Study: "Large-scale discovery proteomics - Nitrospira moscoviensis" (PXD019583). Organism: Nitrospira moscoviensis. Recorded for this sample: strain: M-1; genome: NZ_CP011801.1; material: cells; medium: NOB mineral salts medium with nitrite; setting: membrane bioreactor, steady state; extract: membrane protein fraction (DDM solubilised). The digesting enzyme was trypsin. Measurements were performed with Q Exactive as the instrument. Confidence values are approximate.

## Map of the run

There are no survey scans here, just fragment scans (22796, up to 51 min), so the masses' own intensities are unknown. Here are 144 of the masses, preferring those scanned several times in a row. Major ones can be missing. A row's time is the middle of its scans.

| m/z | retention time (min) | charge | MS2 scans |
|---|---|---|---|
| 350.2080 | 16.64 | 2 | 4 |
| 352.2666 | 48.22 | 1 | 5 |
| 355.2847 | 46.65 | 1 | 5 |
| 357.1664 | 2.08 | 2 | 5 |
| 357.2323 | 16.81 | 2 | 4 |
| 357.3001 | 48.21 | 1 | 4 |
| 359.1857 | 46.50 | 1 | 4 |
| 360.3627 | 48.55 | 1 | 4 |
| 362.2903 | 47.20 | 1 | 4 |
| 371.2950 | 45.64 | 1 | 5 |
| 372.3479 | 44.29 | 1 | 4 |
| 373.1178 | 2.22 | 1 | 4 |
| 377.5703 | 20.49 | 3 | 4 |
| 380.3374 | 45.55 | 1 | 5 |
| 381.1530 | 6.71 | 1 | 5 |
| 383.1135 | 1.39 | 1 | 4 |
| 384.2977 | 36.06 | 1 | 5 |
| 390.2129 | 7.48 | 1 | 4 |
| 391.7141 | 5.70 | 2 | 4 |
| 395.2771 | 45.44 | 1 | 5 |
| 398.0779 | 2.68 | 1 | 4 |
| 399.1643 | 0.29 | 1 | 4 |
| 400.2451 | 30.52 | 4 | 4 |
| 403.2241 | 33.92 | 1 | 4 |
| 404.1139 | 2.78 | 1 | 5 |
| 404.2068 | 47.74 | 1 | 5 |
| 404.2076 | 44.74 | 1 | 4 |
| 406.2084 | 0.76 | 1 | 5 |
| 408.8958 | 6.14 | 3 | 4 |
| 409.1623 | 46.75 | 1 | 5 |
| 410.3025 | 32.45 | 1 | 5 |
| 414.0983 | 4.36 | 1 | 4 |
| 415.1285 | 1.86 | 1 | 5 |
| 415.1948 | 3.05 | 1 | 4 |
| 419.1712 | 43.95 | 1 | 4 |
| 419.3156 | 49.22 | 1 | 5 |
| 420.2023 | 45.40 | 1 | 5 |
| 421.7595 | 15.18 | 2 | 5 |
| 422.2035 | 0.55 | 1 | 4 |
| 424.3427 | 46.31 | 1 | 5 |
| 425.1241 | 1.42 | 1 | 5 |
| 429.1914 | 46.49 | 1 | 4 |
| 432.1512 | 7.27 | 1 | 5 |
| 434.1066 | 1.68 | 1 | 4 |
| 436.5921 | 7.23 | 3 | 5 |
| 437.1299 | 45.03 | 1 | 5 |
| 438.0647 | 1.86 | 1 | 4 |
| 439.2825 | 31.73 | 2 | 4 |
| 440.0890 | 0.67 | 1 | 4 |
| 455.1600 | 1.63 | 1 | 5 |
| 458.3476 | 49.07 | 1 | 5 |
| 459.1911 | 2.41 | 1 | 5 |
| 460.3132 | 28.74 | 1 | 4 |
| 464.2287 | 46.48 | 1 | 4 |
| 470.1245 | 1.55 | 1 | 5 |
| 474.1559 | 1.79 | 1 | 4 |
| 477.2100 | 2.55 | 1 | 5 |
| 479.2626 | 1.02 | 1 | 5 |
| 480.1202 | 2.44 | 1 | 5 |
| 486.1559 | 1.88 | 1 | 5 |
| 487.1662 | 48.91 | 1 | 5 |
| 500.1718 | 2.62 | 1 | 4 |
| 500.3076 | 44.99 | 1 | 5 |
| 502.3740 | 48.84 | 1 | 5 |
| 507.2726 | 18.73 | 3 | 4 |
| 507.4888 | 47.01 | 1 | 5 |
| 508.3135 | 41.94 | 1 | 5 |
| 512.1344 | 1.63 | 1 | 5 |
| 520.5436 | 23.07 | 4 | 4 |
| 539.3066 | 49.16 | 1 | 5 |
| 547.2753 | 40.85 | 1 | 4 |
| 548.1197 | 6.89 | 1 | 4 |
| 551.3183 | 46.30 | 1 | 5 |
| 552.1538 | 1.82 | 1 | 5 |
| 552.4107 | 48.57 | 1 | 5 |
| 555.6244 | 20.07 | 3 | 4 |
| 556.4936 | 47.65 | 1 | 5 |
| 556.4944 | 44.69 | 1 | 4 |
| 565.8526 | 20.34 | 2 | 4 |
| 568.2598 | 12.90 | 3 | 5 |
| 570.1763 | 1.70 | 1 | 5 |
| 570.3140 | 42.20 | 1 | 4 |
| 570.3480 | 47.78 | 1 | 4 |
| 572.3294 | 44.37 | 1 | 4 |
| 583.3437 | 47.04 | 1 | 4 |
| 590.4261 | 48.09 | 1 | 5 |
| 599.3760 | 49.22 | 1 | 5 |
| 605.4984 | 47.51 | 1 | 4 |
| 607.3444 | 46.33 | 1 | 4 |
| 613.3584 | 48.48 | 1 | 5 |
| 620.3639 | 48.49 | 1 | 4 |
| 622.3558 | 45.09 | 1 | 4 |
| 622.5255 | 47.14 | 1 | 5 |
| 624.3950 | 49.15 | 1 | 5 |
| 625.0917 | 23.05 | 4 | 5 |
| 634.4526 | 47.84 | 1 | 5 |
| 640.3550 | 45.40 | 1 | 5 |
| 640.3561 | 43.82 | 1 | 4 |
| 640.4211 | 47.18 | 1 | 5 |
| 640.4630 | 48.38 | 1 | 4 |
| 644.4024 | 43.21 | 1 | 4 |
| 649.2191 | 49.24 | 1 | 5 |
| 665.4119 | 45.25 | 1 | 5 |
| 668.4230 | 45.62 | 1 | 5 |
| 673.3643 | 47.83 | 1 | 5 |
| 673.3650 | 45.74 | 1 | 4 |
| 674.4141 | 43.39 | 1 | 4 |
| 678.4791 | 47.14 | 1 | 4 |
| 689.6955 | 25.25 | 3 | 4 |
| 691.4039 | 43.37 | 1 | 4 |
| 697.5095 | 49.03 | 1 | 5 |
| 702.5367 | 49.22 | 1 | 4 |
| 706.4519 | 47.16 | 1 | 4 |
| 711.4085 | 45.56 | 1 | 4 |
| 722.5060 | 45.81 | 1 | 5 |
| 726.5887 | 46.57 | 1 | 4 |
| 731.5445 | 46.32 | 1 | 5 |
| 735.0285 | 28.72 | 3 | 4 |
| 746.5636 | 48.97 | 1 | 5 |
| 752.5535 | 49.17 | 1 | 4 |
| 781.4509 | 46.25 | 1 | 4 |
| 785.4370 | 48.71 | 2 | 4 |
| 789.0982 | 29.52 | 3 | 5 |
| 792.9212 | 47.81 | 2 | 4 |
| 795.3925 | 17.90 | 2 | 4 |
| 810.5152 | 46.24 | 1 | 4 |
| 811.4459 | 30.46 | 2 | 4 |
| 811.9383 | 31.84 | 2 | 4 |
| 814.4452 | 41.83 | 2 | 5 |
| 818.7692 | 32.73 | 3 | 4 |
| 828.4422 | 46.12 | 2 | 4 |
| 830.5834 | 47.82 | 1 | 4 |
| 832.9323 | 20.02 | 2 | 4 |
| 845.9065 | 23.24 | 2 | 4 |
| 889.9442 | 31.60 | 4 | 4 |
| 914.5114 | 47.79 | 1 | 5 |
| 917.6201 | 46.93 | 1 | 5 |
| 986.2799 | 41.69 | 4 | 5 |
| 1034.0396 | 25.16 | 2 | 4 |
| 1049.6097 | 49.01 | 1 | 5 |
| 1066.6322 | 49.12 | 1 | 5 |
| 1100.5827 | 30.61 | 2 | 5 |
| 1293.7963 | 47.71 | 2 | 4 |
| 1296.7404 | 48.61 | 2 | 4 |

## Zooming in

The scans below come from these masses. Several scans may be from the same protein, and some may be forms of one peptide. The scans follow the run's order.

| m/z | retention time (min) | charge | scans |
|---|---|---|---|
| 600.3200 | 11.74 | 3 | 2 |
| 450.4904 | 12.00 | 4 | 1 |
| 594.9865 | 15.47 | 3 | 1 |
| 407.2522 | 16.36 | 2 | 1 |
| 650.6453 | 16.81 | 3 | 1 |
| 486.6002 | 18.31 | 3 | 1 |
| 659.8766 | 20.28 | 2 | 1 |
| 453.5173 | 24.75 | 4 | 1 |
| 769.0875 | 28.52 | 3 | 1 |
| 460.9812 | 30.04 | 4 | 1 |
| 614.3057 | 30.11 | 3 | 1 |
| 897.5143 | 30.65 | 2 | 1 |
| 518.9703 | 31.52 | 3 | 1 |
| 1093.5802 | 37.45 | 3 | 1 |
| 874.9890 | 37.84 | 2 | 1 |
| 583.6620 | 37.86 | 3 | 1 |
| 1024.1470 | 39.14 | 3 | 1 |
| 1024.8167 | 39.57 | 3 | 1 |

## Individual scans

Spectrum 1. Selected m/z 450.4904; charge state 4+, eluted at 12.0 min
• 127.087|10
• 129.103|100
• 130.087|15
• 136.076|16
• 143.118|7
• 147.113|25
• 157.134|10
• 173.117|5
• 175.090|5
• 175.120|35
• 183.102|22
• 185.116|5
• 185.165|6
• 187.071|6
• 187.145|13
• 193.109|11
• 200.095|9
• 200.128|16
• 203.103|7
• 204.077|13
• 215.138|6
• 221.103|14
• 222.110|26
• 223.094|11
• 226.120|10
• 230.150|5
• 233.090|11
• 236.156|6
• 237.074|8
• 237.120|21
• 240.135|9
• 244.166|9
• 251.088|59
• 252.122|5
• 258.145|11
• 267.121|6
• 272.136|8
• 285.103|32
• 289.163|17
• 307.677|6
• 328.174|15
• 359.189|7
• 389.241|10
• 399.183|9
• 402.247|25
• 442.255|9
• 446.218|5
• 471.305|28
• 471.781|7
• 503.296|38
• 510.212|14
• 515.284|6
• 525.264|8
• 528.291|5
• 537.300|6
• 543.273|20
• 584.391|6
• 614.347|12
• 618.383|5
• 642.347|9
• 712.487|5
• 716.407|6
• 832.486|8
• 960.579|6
ID: HM[Oxidation]PQVTEKDVTKLEK
Confidence: confident, 99%
Explained peaks: 129.103 = y1-H2O | 285.103 = b2 | 147.113 = y1 | 130.087 = y1-NH3 | 221.103 = b2-CH4SO | 510.212 = b4 | 258.145 = y2-H2O | 389.241 = y3 | 832.486 = y7 | 471.781 = y8-H2O²⁺ | 960.579 = y8 | 446.218 = b4-CH4SO | 618.383 = y5 | 173.117 = y4³⁺

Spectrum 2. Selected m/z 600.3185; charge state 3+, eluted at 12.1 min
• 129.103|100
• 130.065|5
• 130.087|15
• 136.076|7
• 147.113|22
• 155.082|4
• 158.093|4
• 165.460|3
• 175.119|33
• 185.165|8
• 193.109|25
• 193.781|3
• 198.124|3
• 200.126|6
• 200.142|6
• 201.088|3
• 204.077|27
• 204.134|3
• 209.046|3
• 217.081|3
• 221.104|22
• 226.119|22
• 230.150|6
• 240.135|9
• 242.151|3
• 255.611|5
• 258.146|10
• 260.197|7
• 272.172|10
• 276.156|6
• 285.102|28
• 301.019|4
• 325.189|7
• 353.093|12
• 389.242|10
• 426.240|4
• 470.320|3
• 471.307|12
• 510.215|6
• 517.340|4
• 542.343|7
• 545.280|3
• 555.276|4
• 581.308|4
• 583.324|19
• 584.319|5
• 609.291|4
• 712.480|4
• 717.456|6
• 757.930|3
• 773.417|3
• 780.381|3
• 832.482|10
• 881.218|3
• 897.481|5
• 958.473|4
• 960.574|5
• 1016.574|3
Same neutral mass as scan 1, in a different charge state and at about the same time. The peaks in common include scan 1's b2, b4, y1, y3, y7 and y8.
ID: HM[Oxidation]PQVTEKDVTKLEK
Confidence: confident, 99%
Explained peaks: 129.103 = y1-H2O | 285.102 = b2 | 221.104 = b2-CH4SO | 147.113 = y1 | 130.087 = y1-NH3 | 389.242 = y3 | 258.146 = y2-H2O | 832.482 = y7 | 325.189 = int(PQV) | 717.456 = y6 | 510.215 = b4 | 276.156 = y2 | 255.611 = b4²⁺ | 960.574 = y8 | 517.340 = y4 | 609.291 = b5 | 426.240 = int(PQVT) | 757.930 = y13²⁺

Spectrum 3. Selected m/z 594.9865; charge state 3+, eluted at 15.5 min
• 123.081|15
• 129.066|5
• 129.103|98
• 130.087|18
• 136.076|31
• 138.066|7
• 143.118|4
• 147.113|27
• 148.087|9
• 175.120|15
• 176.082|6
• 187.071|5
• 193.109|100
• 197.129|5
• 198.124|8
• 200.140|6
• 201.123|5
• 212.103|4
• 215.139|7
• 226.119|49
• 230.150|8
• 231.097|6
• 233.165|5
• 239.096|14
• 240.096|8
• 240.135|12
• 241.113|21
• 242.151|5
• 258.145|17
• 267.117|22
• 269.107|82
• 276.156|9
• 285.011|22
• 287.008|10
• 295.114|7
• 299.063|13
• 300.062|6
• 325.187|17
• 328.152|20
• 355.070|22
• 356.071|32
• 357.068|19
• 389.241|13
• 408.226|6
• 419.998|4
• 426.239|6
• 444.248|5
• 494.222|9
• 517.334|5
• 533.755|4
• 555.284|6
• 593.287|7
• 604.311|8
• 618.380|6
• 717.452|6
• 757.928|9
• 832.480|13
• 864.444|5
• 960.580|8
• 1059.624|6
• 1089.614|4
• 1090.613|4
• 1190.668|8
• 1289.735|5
Against scan 1, the neutral mass is about 15.99 Da lighter. Shared peaks include that scan's y1, y3, y5, y7 and y8. Shifted by that mass: scan 1's b2 to 269.107, b4 to 494.222.
ID: HMPQVTEKDVTKLEK
Confidence: confident, 99%
Explained peaks: 129.103 = y1-H2O | 269.107 = b2 | 147.113 = y1 | 241.113 = a2 | 130.087 = y1-NH3 | 258.145 = y2-H2O | 325.187 = int(PQV) | 832.480 = y7 | 389.241 = y3 | 494.222 = b4 | 757.928 = y13²⁺ | 276.156 = y2 | 960.580 = y8 | 1190.668 = y10 | 593.287 = b5 | 717.452 = y6 | 408.226 = y7-NH3²⁺ | 426.239 = int(PQVT) | 618.380 = y5 | 1289.735 = y11 | 444.248 = int(KDVT) | 517.334 = y4 | 533.755 = b9²⁺ | 1090.613 = y9 iso1 | 1089.614 = y9

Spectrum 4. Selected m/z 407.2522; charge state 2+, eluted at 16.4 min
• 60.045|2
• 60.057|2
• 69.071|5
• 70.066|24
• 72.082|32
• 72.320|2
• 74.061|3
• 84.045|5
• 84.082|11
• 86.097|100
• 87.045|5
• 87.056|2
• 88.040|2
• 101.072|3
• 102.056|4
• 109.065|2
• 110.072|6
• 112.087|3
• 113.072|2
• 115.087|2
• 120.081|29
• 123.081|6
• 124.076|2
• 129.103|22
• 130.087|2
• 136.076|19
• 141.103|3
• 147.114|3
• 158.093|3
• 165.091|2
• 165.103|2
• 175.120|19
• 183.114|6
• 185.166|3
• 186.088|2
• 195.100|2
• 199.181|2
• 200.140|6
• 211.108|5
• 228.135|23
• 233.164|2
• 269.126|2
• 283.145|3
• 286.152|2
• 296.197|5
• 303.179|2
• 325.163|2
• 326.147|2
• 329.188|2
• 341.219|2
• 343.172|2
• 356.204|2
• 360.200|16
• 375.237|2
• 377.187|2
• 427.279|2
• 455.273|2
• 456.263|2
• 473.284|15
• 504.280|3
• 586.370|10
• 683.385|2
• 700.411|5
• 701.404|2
ID: INILGQR
Confidence: confident, 99%
Explained peaks: 86.097 = Imm-L/I | 228.135 = b2 | 175.120 = y1 | 360.200 = y3 | 473.284 = y4 | 586.370 = y5 | 200.140 = a2 | 211.108 = b2-NH3 | 700.411 = y6 | 84.045 = Imm-Q-NH3 | 158.093 = y1-NH3 | 101.072 = Imm-Q | 112.087 = Imm-R-NH3 | 343.172 = y3-NH3 | 286.152 = y2-NH3 | 186.088 = int(GQ) | 341.219 = b3 | 303.179 = y2 | 455.273 = y4-H2O | 683.385 = y6-NH3 | 87.056 = Imm-N

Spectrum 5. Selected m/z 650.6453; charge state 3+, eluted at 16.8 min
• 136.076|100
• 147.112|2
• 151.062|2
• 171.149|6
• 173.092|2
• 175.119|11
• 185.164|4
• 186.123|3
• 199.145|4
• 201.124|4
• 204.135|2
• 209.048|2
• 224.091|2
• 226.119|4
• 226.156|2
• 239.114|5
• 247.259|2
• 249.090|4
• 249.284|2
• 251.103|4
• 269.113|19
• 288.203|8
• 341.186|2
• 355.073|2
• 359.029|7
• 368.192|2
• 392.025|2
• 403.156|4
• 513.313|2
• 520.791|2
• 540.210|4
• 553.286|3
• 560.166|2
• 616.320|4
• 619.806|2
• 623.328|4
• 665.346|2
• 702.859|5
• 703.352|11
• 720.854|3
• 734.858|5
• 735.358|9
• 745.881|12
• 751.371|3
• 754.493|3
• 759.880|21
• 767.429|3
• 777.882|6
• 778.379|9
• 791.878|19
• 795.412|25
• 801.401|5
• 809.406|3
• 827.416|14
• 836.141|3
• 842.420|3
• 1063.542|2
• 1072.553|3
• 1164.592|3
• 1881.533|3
ID: no confident match

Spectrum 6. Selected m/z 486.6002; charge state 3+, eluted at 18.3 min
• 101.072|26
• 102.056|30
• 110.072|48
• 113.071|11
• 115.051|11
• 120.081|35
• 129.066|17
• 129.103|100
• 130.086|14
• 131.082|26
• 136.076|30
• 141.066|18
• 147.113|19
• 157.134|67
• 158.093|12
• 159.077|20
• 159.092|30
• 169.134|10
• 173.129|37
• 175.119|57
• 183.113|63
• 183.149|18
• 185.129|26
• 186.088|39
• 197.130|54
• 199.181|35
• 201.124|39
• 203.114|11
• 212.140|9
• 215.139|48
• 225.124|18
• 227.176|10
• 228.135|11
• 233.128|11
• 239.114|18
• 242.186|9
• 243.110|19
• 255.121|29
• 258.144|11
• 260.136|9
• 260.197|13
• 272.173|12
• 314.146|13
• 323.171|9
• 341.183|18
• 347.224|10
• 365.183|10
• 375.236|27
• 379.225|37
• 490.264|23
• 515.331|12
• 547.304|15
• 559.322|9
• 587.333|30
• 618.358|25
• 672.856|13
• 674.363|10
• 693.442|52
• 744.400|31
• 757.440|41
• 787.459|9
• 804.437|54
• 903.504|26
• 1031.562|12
ID: LAGGQQVWKDSLR
Confidence: confident, 99%
Explained peaks: 157.134 = a2 | 175.119 = y1 | 804.437 = y6 | 186.088 = int(AGG) | 159.092 = Imm-W | 375.236 = y3 | 185.129 = b2 | 101.072 = Imm-Q | 903.504 = y7 | 618.358 = y5 | 490.264 = y4 | 243.110 = int(GGQ) | 672.856 = y12²⁺ | 314.146 = int(GQQ) | 158.093 = y1-NH3 | 1031.562 = y8

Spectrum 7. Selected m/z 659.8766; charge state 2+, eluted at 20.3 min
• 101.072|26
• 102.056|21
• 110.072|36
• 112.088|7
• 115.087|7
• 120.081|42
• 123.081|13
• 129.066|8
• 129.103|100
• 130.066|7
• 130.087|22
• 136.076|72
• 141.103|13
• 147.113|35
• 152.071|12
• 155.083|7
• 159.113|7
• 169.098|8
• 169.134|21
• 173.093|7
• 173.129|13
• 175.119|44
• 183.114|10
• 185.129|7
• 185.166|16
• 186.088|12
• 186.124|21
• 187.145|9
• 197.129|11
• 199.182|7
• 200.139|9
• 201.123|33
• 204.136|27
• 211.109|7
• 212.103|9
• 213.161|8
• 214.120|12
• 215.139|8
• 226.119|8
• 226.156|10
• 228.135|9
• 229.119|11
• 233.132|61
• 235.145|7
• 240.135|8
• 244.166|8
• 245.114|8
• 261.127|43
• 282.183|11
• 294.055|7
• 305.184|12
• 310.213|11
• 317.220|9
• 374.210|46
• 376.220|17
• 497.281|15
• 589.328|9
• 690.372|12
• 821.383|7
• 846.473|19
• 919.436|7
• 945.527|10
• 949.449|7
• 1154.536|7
ID: M[Oxidation]ILVGVTGGVATGK
Confidence: confident, 99%
Explained peaks: 129.103 = y1-H2O | 233.132 = a2 | 374.210 = b3 | 261.127 = b2 | 147.113 = y1 | 204.136 = y2 | 130.087 = y1-NH3 | 186.124 = y2-H2O | 846.473 = y10 | 376.220 = y4 | 690.372 = y8 | 214.120 = int(GGV) | 305.184 = y3 | 310.213 = b3-CH4SO | 197.129 = b2-CH4SO | 945.527 = y11 | 589.328 = y7 | 228.135 = int(GVA)

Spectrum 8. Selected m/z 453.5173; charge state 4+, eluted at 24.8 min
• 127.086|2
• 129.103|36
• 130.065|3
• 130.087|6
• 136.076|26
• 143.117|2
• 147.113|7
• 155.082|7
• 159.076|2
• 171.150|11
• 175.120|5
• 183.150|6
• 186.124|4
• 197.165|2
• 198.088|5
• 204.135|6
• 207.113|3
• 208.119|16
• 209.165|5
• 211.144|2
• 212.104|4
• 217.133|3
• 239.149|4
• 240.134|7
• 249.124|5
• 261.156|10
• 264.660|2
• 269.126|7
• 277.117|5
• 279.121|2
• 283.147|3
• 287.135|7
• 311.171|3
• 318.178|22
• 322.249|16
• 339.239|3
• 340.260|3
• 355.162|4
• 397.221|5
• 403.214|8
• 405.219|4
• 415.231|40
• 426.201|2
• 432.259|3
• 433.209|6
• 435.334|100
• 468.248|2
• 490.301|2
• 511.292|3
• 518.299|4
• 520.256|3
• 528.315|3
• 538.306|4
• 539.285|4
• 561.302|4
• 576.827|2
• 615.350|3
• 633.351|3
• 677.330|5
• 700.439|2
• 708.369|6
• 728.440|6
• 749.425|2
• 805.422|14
ID: QKDLAPLKEFILPGGGK
Confidence: fairly confident, 90%
Explained peaks: 415.231 = y5 | 129.103 = y1-H2O | 318.178 = y4 | 208.119 = y5²⁺ | 261.156 = y3 | 240.134 = b2-NH3 | 147.113 = y1 | 269.126 = int(PGGG) | 204.135 = y2 | 130.087 = y1-NH3 | 728.440 = int(PLKEFI) | 186.124 = y2-H2O | 212.104 = int(PGG) | 239.149 = b2-H2O | 518.299 = int(LKEF) | 539.285 = b5-NH3 | 355.162 = b3-NH3 | 615.350 = int(PLKEF) | 511.292 = y6-NH3 | 528.315 = y6 | 339.239 = int(PLK) | 468.248 = b4-NH3 | 264.660 = y6²⁺ | 749.425 = b7-NH3 | 576.827 = b10-H2O²⁺

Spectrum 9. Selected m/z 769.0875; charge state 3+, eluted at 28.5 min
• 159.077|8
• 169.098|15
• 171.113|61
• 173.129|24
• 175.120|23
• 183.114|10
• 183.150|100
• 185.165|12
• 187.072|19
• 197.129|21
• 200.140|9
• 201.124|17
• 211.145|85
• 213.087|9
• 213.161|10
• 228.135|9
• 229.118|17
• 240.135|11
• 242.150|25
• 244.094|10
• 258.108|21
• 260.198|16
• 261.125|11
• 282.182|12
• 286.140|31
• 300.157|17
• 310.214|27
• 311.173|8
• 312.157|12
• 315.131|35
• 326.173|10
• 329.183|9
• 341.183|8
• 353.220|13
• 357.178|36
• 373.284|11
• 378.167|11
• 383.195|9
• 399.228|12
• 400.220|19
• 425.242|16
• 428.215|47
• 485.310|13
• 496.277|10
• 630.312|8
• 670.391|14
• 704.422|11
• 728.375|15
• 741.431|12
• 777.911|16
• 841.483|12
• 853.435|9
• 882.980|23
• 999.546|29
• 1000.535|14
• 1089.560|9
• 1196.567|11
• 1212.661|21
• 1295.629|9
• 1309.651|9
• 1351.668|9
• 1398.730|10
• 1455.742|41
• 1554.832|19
ID: IGIDAAPIVGGEGGVGTHTTELLK
Confidence: confident, 99%
Explained peaks: 171.113 = b2 | 1455.742 = y15 | 357.178 = int(GIDA) | 286.140 = int(GID) | 999.546 = y9 | 310.214 = int(PIV) | 882.980 = y18²⁺ | 258.108 = int(DAA) | 1212.661 = y12 | 1554.832 = y16 | 300.157 = int(IDA) | 260.198 = y2 | 777.911 = y16²⁺ | 728.375 = y15²⁺ | 353.220 = int(AAPI) | 841.483 = y7 | 282.182 = int(API) | 399.228 = b4 | 704.422 = y6 | 373.284 = y3 | 240.135 = int(AAP) | 1398.730 = y14 | 244.094 = int(GGE)

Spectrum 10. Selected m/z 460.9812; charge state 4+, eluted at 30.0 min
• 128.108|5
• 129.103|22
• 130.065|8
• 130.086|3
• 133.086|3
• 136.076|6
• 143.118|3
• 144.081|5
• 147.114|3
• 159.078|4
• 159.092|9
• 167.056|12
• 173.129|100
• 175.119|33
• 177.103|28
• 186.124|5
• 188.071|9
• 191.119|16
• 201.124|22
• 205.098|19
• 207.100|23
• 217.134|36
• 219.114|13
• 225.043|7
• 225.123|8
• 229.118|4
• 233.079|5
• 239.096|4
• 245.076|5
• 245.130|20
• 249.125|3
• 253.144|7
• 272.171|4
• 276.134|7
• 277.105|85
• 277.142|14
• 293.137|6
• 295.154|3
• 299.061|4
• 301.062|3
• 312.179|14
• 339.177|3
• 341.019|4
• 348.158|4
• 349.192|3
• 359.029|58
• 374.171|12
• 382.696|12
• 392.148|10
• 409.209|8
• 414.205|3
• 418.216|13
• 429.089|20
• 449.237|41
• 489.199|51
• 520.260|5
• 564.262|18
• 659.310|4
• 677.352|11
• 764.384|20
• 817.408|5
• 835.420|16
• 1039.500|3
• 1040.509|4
ID: SLPFEDLGFASLDHHR
Confidence: confident, 99%
Explained peaks: 173.129 = a2 | 489.199 = int(PFED) | 449.237 = y3 | 175.119 = y1 | 201.124 = b2 | 764.384 = y6 | 564.262 = y4 | 835.420 = y7 | 312.179 = y2 | 418.216 = y7²⁺ | 382.696 = y6²⁺ | 374.171 = int(PFE) | 677.352 = y5 | 392.148 = int(FED) | 409.209 = y7-H2O²⁺ | 225.123 = y3²⁺ | 276.134 = int(GFA) | 520.260 = y9²⁺ | 817.408 = y7-H2O | 1040.509 = y9 iso1 | 659.310 = int(PFEDLG) | 1039.500 = y9 | 295.154 = y2-NH3 | 339.177 = y5²⁺

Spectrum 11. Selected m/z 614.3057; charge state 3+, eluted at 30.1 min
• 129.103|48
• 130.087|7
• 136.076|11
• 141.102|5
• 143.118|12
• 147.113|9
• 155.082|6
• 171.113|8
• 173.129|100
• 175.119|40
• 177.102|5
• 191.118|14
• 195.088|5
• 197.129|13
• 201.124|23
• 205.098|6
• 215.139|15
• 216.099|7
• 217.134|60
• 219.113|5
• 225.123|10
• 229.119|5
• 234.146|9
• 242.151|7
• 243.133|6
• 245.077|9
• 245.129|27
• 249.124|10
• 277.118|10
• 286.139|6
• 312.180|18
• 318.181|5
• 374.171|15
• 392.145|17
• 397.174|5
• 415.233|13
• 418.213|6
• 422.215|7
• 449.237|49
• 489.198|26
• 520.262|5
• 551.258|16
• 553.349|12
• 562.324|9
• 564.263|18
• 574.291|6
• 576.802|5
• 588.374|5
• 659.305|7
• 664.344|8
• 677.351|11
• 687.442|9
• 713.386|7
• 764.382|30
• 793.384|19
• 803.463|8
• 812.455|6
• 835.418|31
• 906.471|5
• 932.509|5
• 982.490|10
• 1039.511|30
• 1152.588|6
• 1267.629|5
The same neutral mass as scan 10, in a different charge state and at about the same time. The peaks in common include that scan's y3²⁺, y4, y5, y6, y7, y7²⁺, y9 and y9²⁺.
ID: SLPFEDLGFASLDHHR
Confidence: confident, 99%
Explained peaks: 173.129 = a2 | 217.134 = int(PF-CO) | 449.237 = y3 | 175.119 = y1 | 835.418 = y7 | 764.382 = y6 | 1039.511 = y9 | 245.129 = int(PF) | 489.198 = int(PFED) | 201.124 = b2 | 564.263 = y4 | 312.180 = y2 | 392.145 = int(FED) | 374.171 = int(PFE) | 191.118 = int(FA-CO) | 143.118 = int(LG-CO) | 677.351 = y5 | 249.124 = int(FE-CO) | 225.123 = y3²⁺ | 277.118 = int(FE) | 982.490 = y8 | 245.077 = int(ED) | 171.113 = int(LG) | 659.305 = int(PFEDLG) | 1152.588 = y10 | 286.139 = int(DLG) | 574.291 = b5 | 418.213 = y7²⁺ | 205.098 = int(GF) | 229.119 = int(DL) | 520.262 = y9²⁺ | 576.802 = y10²⁺ | 177.102 = int(GF-CO) | 219.113 = int(FA) | 318.181 = int(LGF) | 1267.629 = y11

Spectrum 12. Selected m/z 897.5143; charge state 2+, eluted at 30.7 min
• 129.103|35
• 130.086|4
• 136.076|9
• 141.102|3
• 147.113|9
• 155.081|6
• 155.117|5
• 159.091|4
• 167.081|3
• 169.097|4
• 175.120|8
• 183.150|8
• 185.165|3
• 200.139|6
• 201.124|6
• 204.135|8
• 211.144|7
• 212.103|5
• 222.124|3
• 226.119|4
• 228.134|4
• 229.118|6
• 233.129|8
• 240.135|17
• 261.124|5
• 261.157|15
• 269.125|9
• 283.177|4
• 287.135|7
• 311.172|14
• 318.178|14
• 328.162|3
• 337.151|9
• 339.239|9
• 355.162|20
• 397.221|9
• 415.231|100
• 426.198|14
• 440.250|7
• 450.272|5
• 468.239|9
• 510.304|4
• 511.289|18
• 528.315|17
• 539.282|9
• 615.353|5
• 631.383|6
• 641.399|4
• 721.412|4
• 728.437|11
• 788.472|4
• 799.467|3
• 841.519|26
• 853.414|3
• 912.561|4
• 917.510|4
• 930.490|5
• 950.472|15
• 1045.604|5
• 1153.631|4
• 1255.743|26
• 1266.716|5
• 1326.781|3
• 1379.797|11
Relative to scan 8, this peptide measures about 17.03 Da lighter. Recurring here: scan 8's y1, y2, y3, y4, y5 and y6.
ID: [Gln->pyro-Glu]-QKDLAPLKEFILPGGGK
Confidence: confident, 99%
Explained peaks: 415.231 = y5 | 129.103 = y1-H2O | 1255.743 = y12 | 355.162 = b3 | 511.289 = y6-NH3 | 528.315 = y6 | 240.135 = b2 | 261.157 = y3 | 318.178 = y4 | 728.437 = int(PLKEFI) | 1379.797 = b12 | 269.125 = int(PGGG) | 339.239 = int(PLK) | 147.113 = y1 | 337.151 = b3-H2O | 539.282 = b5 | 183.150 = int(PL-CO) | 204.135 = y2 | 211.144 = int(PL) | 229.118 = int(DL) | 155.081 = int(PG) | 201.124 = int(DL-CO) | 212.103 = int(PGG) | 1266.716 = b11 | 1045.604 = y10 | 615.353 = int(PLKEF) | 917.510 = y9 | 130.086 = y1-NH3 | 1153.631 = b10 | 788.472 = y8 | 641.399 = y7 | 169.097 = int(AP) | 1326.781 = y13 | 222.124 = b2-H2O | 141.102 = int(AP-CO)

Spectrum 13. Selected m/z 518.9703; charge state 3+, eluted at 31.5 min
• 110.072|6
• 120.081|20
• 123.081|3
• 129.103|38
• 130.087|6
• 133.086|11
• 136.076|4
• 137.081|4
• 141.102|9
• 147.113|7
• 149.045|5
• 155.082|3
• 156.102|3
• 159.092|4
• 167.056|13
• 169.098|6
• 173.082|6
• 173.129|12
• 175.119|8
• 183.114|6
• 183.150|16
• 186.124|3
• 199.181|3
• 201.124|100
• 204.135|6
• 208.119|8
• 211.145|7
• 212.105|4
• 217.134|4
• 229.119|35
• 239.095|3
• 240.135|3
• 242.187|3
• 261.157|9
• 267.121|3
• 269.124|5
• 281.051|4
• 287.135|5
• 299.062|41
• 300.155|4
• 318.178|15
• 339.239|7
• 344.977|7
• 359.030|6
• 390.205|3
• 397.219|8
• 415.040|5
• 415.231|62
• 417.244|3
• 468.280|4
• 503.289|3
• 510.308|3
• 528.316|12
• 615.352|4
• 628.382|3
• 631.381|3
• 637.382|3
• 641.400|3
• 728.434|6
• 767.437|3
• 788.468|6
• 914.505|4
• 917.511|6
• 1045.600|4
Compared with scan 8, the neutral mass is about 256.15 Da lighter. The peaks in common include that scan's y1, y2, y3, y4, y5, y5²⁺ and y6.
ID: DLAPLKEFILPGGGK
Confidence: confident, 99%
Explained peaks: 201.124 = a2 | 415.231 = y5 | 129.103 = y1-H2O | 229.119 = b2 | 120.081 = Imm-F | 183.150 = int(PL-CO) | 318.178 = y4 | 528.316 = y6 | 261.157 = y3 | 141.102 = int(AP-CO) | 208.119 = y5²⁺ | 147.113 = y1 | 339.239 = int(PLK) | 211.145 = int(PL) | 169.098 = int(AP) | 204.135 = y2 | 788.468 = y8 | 728.434 = int(PLKEFI) | 917.511 = y9 | 130.087 = y1-NH3 | 269.124 = int(PGGG) | 914.505 = b8 | 615.352 = int(PLKEF) | 1045.600 = y10 | 212.105 = int(PGG) | 300.155 = b3 | 468.280 = int(PLKE) | 641.400 = y7 | 242.187 = int(LK) | 503.289 = int(EFIL) | 155.082 = int(PG) | 767.437 = b7 | 390.205 = int(EFI) | 628.382 = y12²⁺ | 186.124 = y2-H2O

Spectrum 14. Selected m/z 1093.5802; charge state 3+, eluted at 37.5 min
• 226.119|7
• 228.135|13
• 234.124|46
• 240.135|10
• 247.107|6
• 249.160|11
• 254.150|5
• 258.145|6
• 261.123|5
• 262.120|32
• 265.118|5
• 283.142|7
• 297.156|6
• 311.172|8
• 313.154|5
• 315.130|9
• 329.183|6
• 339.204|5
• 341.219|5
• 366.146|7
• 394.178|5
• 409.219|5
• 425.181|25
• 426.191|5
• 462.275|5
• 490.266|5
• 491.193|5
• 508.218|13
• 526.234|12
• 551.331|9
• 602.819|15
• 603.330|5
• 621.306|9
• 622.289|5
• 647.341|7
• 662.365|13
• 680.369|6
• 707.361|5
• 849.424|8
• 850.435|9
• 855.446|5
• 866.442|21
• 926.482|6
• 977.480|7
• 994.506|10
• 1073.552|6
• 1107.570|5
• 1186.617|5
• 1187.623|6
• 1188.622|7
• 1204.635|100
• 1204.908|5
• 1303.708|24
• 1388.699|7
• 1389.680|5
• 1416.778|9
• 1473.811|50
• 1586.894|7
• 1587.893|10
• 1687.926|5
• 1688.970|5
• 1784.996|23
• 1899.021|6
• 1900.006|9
ID: NFYTLNLGASVAENPTIGIVPIQGEEFTKR
Confidence: confident, 99%
Explained peaks: 1204.635 = y10 | 1473.811 = y13 | 234.124 = a2 | 262.120 = b2 | 425.181 = b3 | 1303.708 = y11 | 1784.996 = y16 | 866.442 = b7 | 602.819 = y10²⁺ | 228.135 = int(LN) | 508.218 = b4-H2O | 662.365 = y5-H2O | 526.234 = b4 | 240.135 = int(ASV-H2O) | 994.506 = b9 | 1587.893 = y14 iso1 | 621.306 = b5-H2O | 551.331 = y4 | 1416.778 = y12 | 315.130 = int(AEN) | 849.424 = b7-NH3 | 311.172 = int(TLN-H2O) | 977.480 = b9-NH3 | 1586.894 = y14 | 1188.622 = y10-NH3 iso1 | 680.369 = y5 | 1899.021 = y17 | 1187.623 = y10-NH3 | 329.183 = int(TLN) | 258.145 = int(ASV) | 247.107 = int(YT-H2O) | 1186.617 = y10-H2O | 1107.570 = y9 | 313.154 = int(NPT) | 1687.926 = y15 | 622.289 = b5-NH3 | 265.118 = int(YT) | 341.219 = int(LNL) | 339.204 = int(PIQ)

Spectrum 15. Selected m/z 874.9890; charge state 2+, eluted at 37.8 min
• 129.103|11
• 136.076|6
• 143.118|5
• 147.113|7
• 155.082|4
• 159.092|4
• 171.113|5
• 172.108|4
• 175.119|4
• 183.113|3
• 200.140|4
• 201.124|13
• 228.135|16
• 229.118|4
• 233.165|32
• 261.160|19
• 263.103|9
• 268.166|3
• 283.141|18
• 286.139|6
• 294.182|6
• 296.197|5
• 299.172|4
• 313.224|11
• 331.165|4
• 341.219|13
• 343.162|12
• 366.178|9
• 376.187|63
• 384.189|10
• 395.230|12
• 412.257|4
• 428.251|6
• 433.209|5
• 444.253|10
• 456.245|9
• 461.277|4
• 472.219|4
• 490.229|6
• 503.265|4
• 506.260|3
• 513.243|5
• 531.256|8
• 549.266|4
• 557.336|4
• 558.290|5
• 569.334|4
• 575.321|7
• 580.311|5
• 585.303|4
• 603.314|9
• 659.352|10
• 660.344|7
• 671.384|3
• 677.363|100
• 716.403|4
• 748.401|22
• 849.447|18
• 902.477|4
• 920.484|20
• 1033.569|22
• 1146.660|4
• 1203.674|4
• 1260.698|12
ID: LFDIGGILATAPGQTFK
Confidence: confident, 99%
Explained peaks: 677.363 = y6 | 376.187 = b3 | 233.165 = a2 | 1033.569 = y10 | 748.401 = y7 | 920.484 = y9 | 261.160 = b2 | 283.141 = int(PGQ) | 849.447 = y8 | 228.135 = int(IGG) | 201.124 = int(DI-CO) | 341.219 = int(IGGI) | 1260.698 = y13 | 343.162 = int(DIGG) | 395.230 = y3 | 129.103 = y1-H2O | 659.352 = y6-H2O | 384.189 = int(PGQT) | 263.103 = int(FD) | 603.314 = b6 | 531.256 = int(PGQTF) | 575.321 = a6 | 147.113 = y1 | 286.139 = int(DIG) | 294.182 = y2 | 580.311 = y5 | 171.113 = int(IG) | 433.209 = int(FDIG) | 143.118 = int(IG-CO) | 1203.674 = y12 | 229.118 = int(DI) | 716.403 = b7 | 902.477 = y9-H2O | 1146.660 = y11 | 585.303 = b6-H2O | 155.082 = int(PG) | 506.260 = y4-NH3

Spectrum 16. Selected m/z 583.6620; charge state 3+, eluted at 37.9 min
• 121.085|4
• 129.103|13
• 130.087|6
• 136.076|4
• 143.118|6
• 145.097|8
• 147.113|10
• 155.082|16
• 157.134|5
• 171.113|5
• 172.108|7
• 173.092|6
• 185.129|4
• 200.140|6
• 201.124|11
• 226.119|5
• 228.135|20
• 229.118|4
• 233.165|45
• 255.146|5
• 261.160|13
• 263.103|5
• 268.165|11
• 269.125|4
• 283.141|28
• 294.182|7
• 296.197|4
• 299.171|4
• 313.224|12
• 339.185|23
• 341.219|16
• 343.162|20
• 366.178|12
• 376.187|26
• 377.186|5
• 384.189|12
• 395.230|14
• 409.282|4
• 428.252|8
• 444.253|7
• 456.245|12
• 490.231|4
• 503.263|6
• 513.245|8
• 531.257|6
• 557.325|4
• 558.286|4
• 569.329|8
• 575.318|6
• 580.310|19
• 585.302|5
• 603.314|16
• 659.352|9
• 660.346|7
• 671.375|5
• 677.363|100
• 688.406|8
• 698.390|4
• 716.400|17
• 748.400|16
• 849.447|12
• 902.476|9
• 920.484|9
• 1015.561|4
The same neutral mass as scan 15, in a different charge state and at about the same time. Shared peaks include scan 15's y1, y2, y3, y5, y6, y7, y8 and y9.
ID: LFDIGGILATAPGQTFK
Confidence: confident, 99%
Explained peaks: 677.363 = y6 | 233.165 = a2 | 283.141 = int(PGQ) | 376.187 = b3 | 339.185 = y6²⁺ | 228.135 = int(IGG) | 343.162 = int(DIGG) | 580.310 = y5 | 716.400 = b7 | 155.082 = int(PG) | 603.314 = b6 | 748.400 = y7 | 341.219 = int(IGGI) | 395.230 = y3 | 129.103 = y1-H2O | 261.160 = b2 | 384.189 = int(PGQT) | 849.447 = y8 | 201.124 = int(DI-CO) | 147.113 = y1 | 920.484 = y9 | 902.476 = y9-H2O | 659.352 = y6-H2O | 145.097 = int(AT-CO) | 688.406 = a7 | 294.182 = y2 | 531.257 = int(PGQTF) | 173.092 = int(AT) | 575.318 = a6 | 130.087 = y1-NH3 | 143.118 = int(IG-CO) | 377.186 = int(QTF) | 157.134 = int(LA-CO) | 585.302 = b6-H2O | 263.103 = int(FD) | 171.113 = int(IG) | 226.119 = int(APG) | 1015.561 = y10-H2O | 185.129 = int(LA) | 229.118 = int(DI) | 698.390 = b7-H2O

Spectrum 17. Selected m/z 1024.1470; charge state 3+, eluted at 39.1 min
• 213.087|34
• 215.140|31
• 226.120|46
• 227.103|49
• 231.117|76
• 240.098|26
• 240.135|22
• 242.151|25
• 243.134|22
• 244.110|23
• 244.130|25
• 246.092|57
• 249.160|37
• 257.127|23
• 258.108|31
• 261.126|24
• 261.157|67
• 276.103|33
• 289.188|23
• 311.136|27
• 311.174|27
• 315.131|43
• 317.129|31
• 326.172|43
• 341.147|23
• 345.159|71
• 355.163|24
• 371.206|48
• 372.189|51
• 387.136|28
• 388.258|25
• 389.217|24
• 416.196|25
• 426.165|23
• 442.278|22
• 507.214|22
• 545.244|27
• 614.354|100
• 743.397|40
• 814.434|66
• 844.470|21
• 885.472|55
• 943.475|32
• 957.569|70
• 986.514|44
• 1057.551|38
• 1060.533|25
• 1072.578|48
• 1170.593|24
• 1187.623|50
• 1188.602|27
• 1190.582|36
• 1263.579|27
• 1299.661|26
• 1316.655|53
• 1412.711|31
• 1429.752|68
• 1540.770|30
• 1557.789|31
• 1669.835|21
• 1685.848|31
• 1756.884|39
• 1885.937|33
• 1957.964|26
ID: VMNAEMGAM[Oxidation]YAEAQQLEDDLRWIQNK
Confidence: tentative, 60%
Alternative assignments: VMNAEM[Oxidation]GAMYAEAQQLEDDLRWIQNK (doubtful, 35%)
The doubt is over which residue is modified.
Explained peaks for the leading candidate: 231.117 = b2 | 345.159 = b3 | 957.569 = y7 | 1429.752 = y11 | 261.157 = y2 | 246.092 = int(MN) | 1316.655 = y10 | 372.189 = y3-NH3 | 1187.623 = y9 | 1072.578 = y8 | 371.206 = y3-H2O | 315.131 = int(NAE) | 1756.884 = y14 | 1885.937 = y15 | 276.103 = int(GAM[Oxidation]) | 943.475 = y15²⁺ | 215.140 = int(LE-CO) | 1685.848 = y13 | 317.129 = int(MNA) | 1412.711 = y11-NH3 | 1557.789 = y12 | 1540.770 = y12-NH3 | 1263.579 = y21²⁺ | 545.244 = b5 | 416.196 = b4 | 1060.533 = y17²⁺ | 242.151 = int(QL) | 244.130 = y2-NH3 | 389.217 = y3 | 1170.593 = y9-NH3 | 243.134 = int(LE) | 844.470 = y6

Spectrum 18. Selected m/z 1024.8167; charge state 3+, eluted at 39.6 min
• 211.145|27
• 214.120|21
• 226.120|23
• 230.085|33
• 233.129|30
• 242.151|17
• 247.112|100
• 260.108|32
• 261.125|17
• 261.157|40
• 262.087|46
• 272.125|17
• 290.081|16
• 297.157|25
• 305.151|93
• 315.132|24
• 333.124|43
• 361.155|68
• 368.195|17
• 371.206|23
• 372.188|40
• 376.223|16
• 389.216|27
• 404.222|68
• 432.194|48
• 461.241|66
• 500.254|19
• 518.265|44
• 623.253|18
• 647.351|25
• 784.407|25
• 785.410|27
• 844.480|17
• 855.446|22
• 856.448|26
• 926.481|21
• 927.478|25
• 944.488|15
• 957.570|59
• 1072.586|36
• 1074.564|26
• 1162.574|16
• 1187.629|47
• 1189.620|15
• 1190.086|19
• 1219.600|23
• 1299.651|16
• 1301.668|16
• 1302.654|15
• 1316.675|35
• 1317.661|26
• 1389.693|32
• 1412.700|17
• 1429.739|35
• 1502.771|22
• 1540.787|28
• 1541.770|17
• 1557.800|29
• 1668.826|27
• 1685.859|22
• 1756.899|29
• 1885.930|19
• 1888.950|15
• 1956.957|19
ID: VM[Oxidation]NAEMGAMYAEAQQLEDDLRWIQNK at M+2
Confidence: confident, 99%
Explained peaks: 247.112 = b2 | 361.155 = b3 | 957.570 = y7 | 432.194 = b4 | 1187.629 = y9 | 262.087 = int(M[Oxidation]N) | 333.124 = int(M[Oxidation]NA) | 372.188 = y3-NH3 | 261.157 = y2 | 1072.586 = y8 | 1316.675 = y10 | 1429.739 = y11 | 260.108 = int(MGA) | 1756.899 = y14 | 1557.800 = y12 | 1540.787 = y12-NH3 | 1668.826 = y13-NH3 | 389.216 = y3 | 297.157 = b3-CH4SO | 315.132 = int(NAE) | 371.206 = y3-H2O | 1685.859 = y13 | 1885.930 = y15 | 1956.957 = y16 | 1190.086 = y20²⁺ | 272.125 = int(AEA) | 844.480 = y6 | 368.195 = b4-CH4SO | 242.151 = int(QL) | 1412.700 = y11-NH3 | 1299.651 = y10-NH3

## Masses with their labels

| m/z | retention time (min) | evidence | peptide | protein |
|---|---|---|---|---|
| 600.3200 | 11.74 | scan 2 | HM[Oxidation]PQVTEKDVTKLEK | yvqK |
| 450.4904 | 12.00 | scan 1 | HM[Oxidation]PQVTEKDVTKLEK | yvqK |
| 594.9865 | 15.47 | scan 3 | HMPQVTEKDVTKLEK | yvqK |
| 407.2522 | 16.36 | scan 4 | INILGQR | PurE domain-containing protein (A0A0K2G8K9) |
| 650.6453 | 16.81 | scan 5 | unknown | - |
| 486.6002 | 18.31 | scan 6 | LAGGQQVWKDSLR | yvqK |
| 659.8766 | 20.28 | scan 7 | M[Oxidation]ILVGVTGGVATGK | coaE |
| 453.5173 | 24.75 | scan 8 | QKDLAPLKEFILPGGGK | yvqK |
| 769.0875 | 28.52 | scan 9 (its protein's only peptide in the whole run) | IGIDAAPIVGGEGGVGTHTTELLK | Putative Mannosyltransferase (A0A0K2GG51) (rests on one peptide) |
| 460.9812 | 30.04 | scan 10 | SLPFEDLGFASLDHHR | PurE domain-containing protein (A0A0K2G8K9) |
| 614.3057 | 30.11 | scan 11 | SLPFEDLGFASLDHHR | PurE domain-containing protein (A0A0K2G8K9) |
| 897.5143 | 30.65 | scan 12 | [Gln->pyro-Glu]-QKDLAPLKEFILPGGGK | yvqK |
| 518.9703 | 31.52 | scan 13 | DLAPLKEFILPGGGK | yvqK |
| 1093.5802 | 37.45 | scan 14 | NFYTLNLGASVAENPTIGIVPIQGEEFTKR | Uncharacterized protein (A0A0K2GDA5) |
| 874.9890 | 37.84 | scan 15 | LFDIGGILATAPGQTFK | yvqK |
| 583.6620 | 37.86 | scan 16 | LFDIGGILATAPGQTFK | yvqK |
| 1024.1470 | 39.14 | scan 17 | VMNAEMGAM[Oxidation]YAEAQQLEDDLRWIQNK (site uncertain) | yvqK |
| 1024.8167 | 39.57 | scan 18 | VM[Oxidation]NAEMGAMYAEAQQLEDDLRWIQNK at M+2 | yvqK |

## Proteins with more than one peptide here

- Scans 1, 2, 3, 6, 8, 12, 13, 15, 16, 17 and 18: 6 peptides of Corrinoid adenosyltransferase (yvqK, A0A0K2GBC6). These scans cover residues 18-30, 49-106 and 112-128 of its 198 residues.
- Scans 4, 10 and 11: 2 peptides of PurE domain-containing protein (NITMOv2_0481, A0A0K2G8K9). These scans cover residues 29-44 and 244-250 of its 253 residues.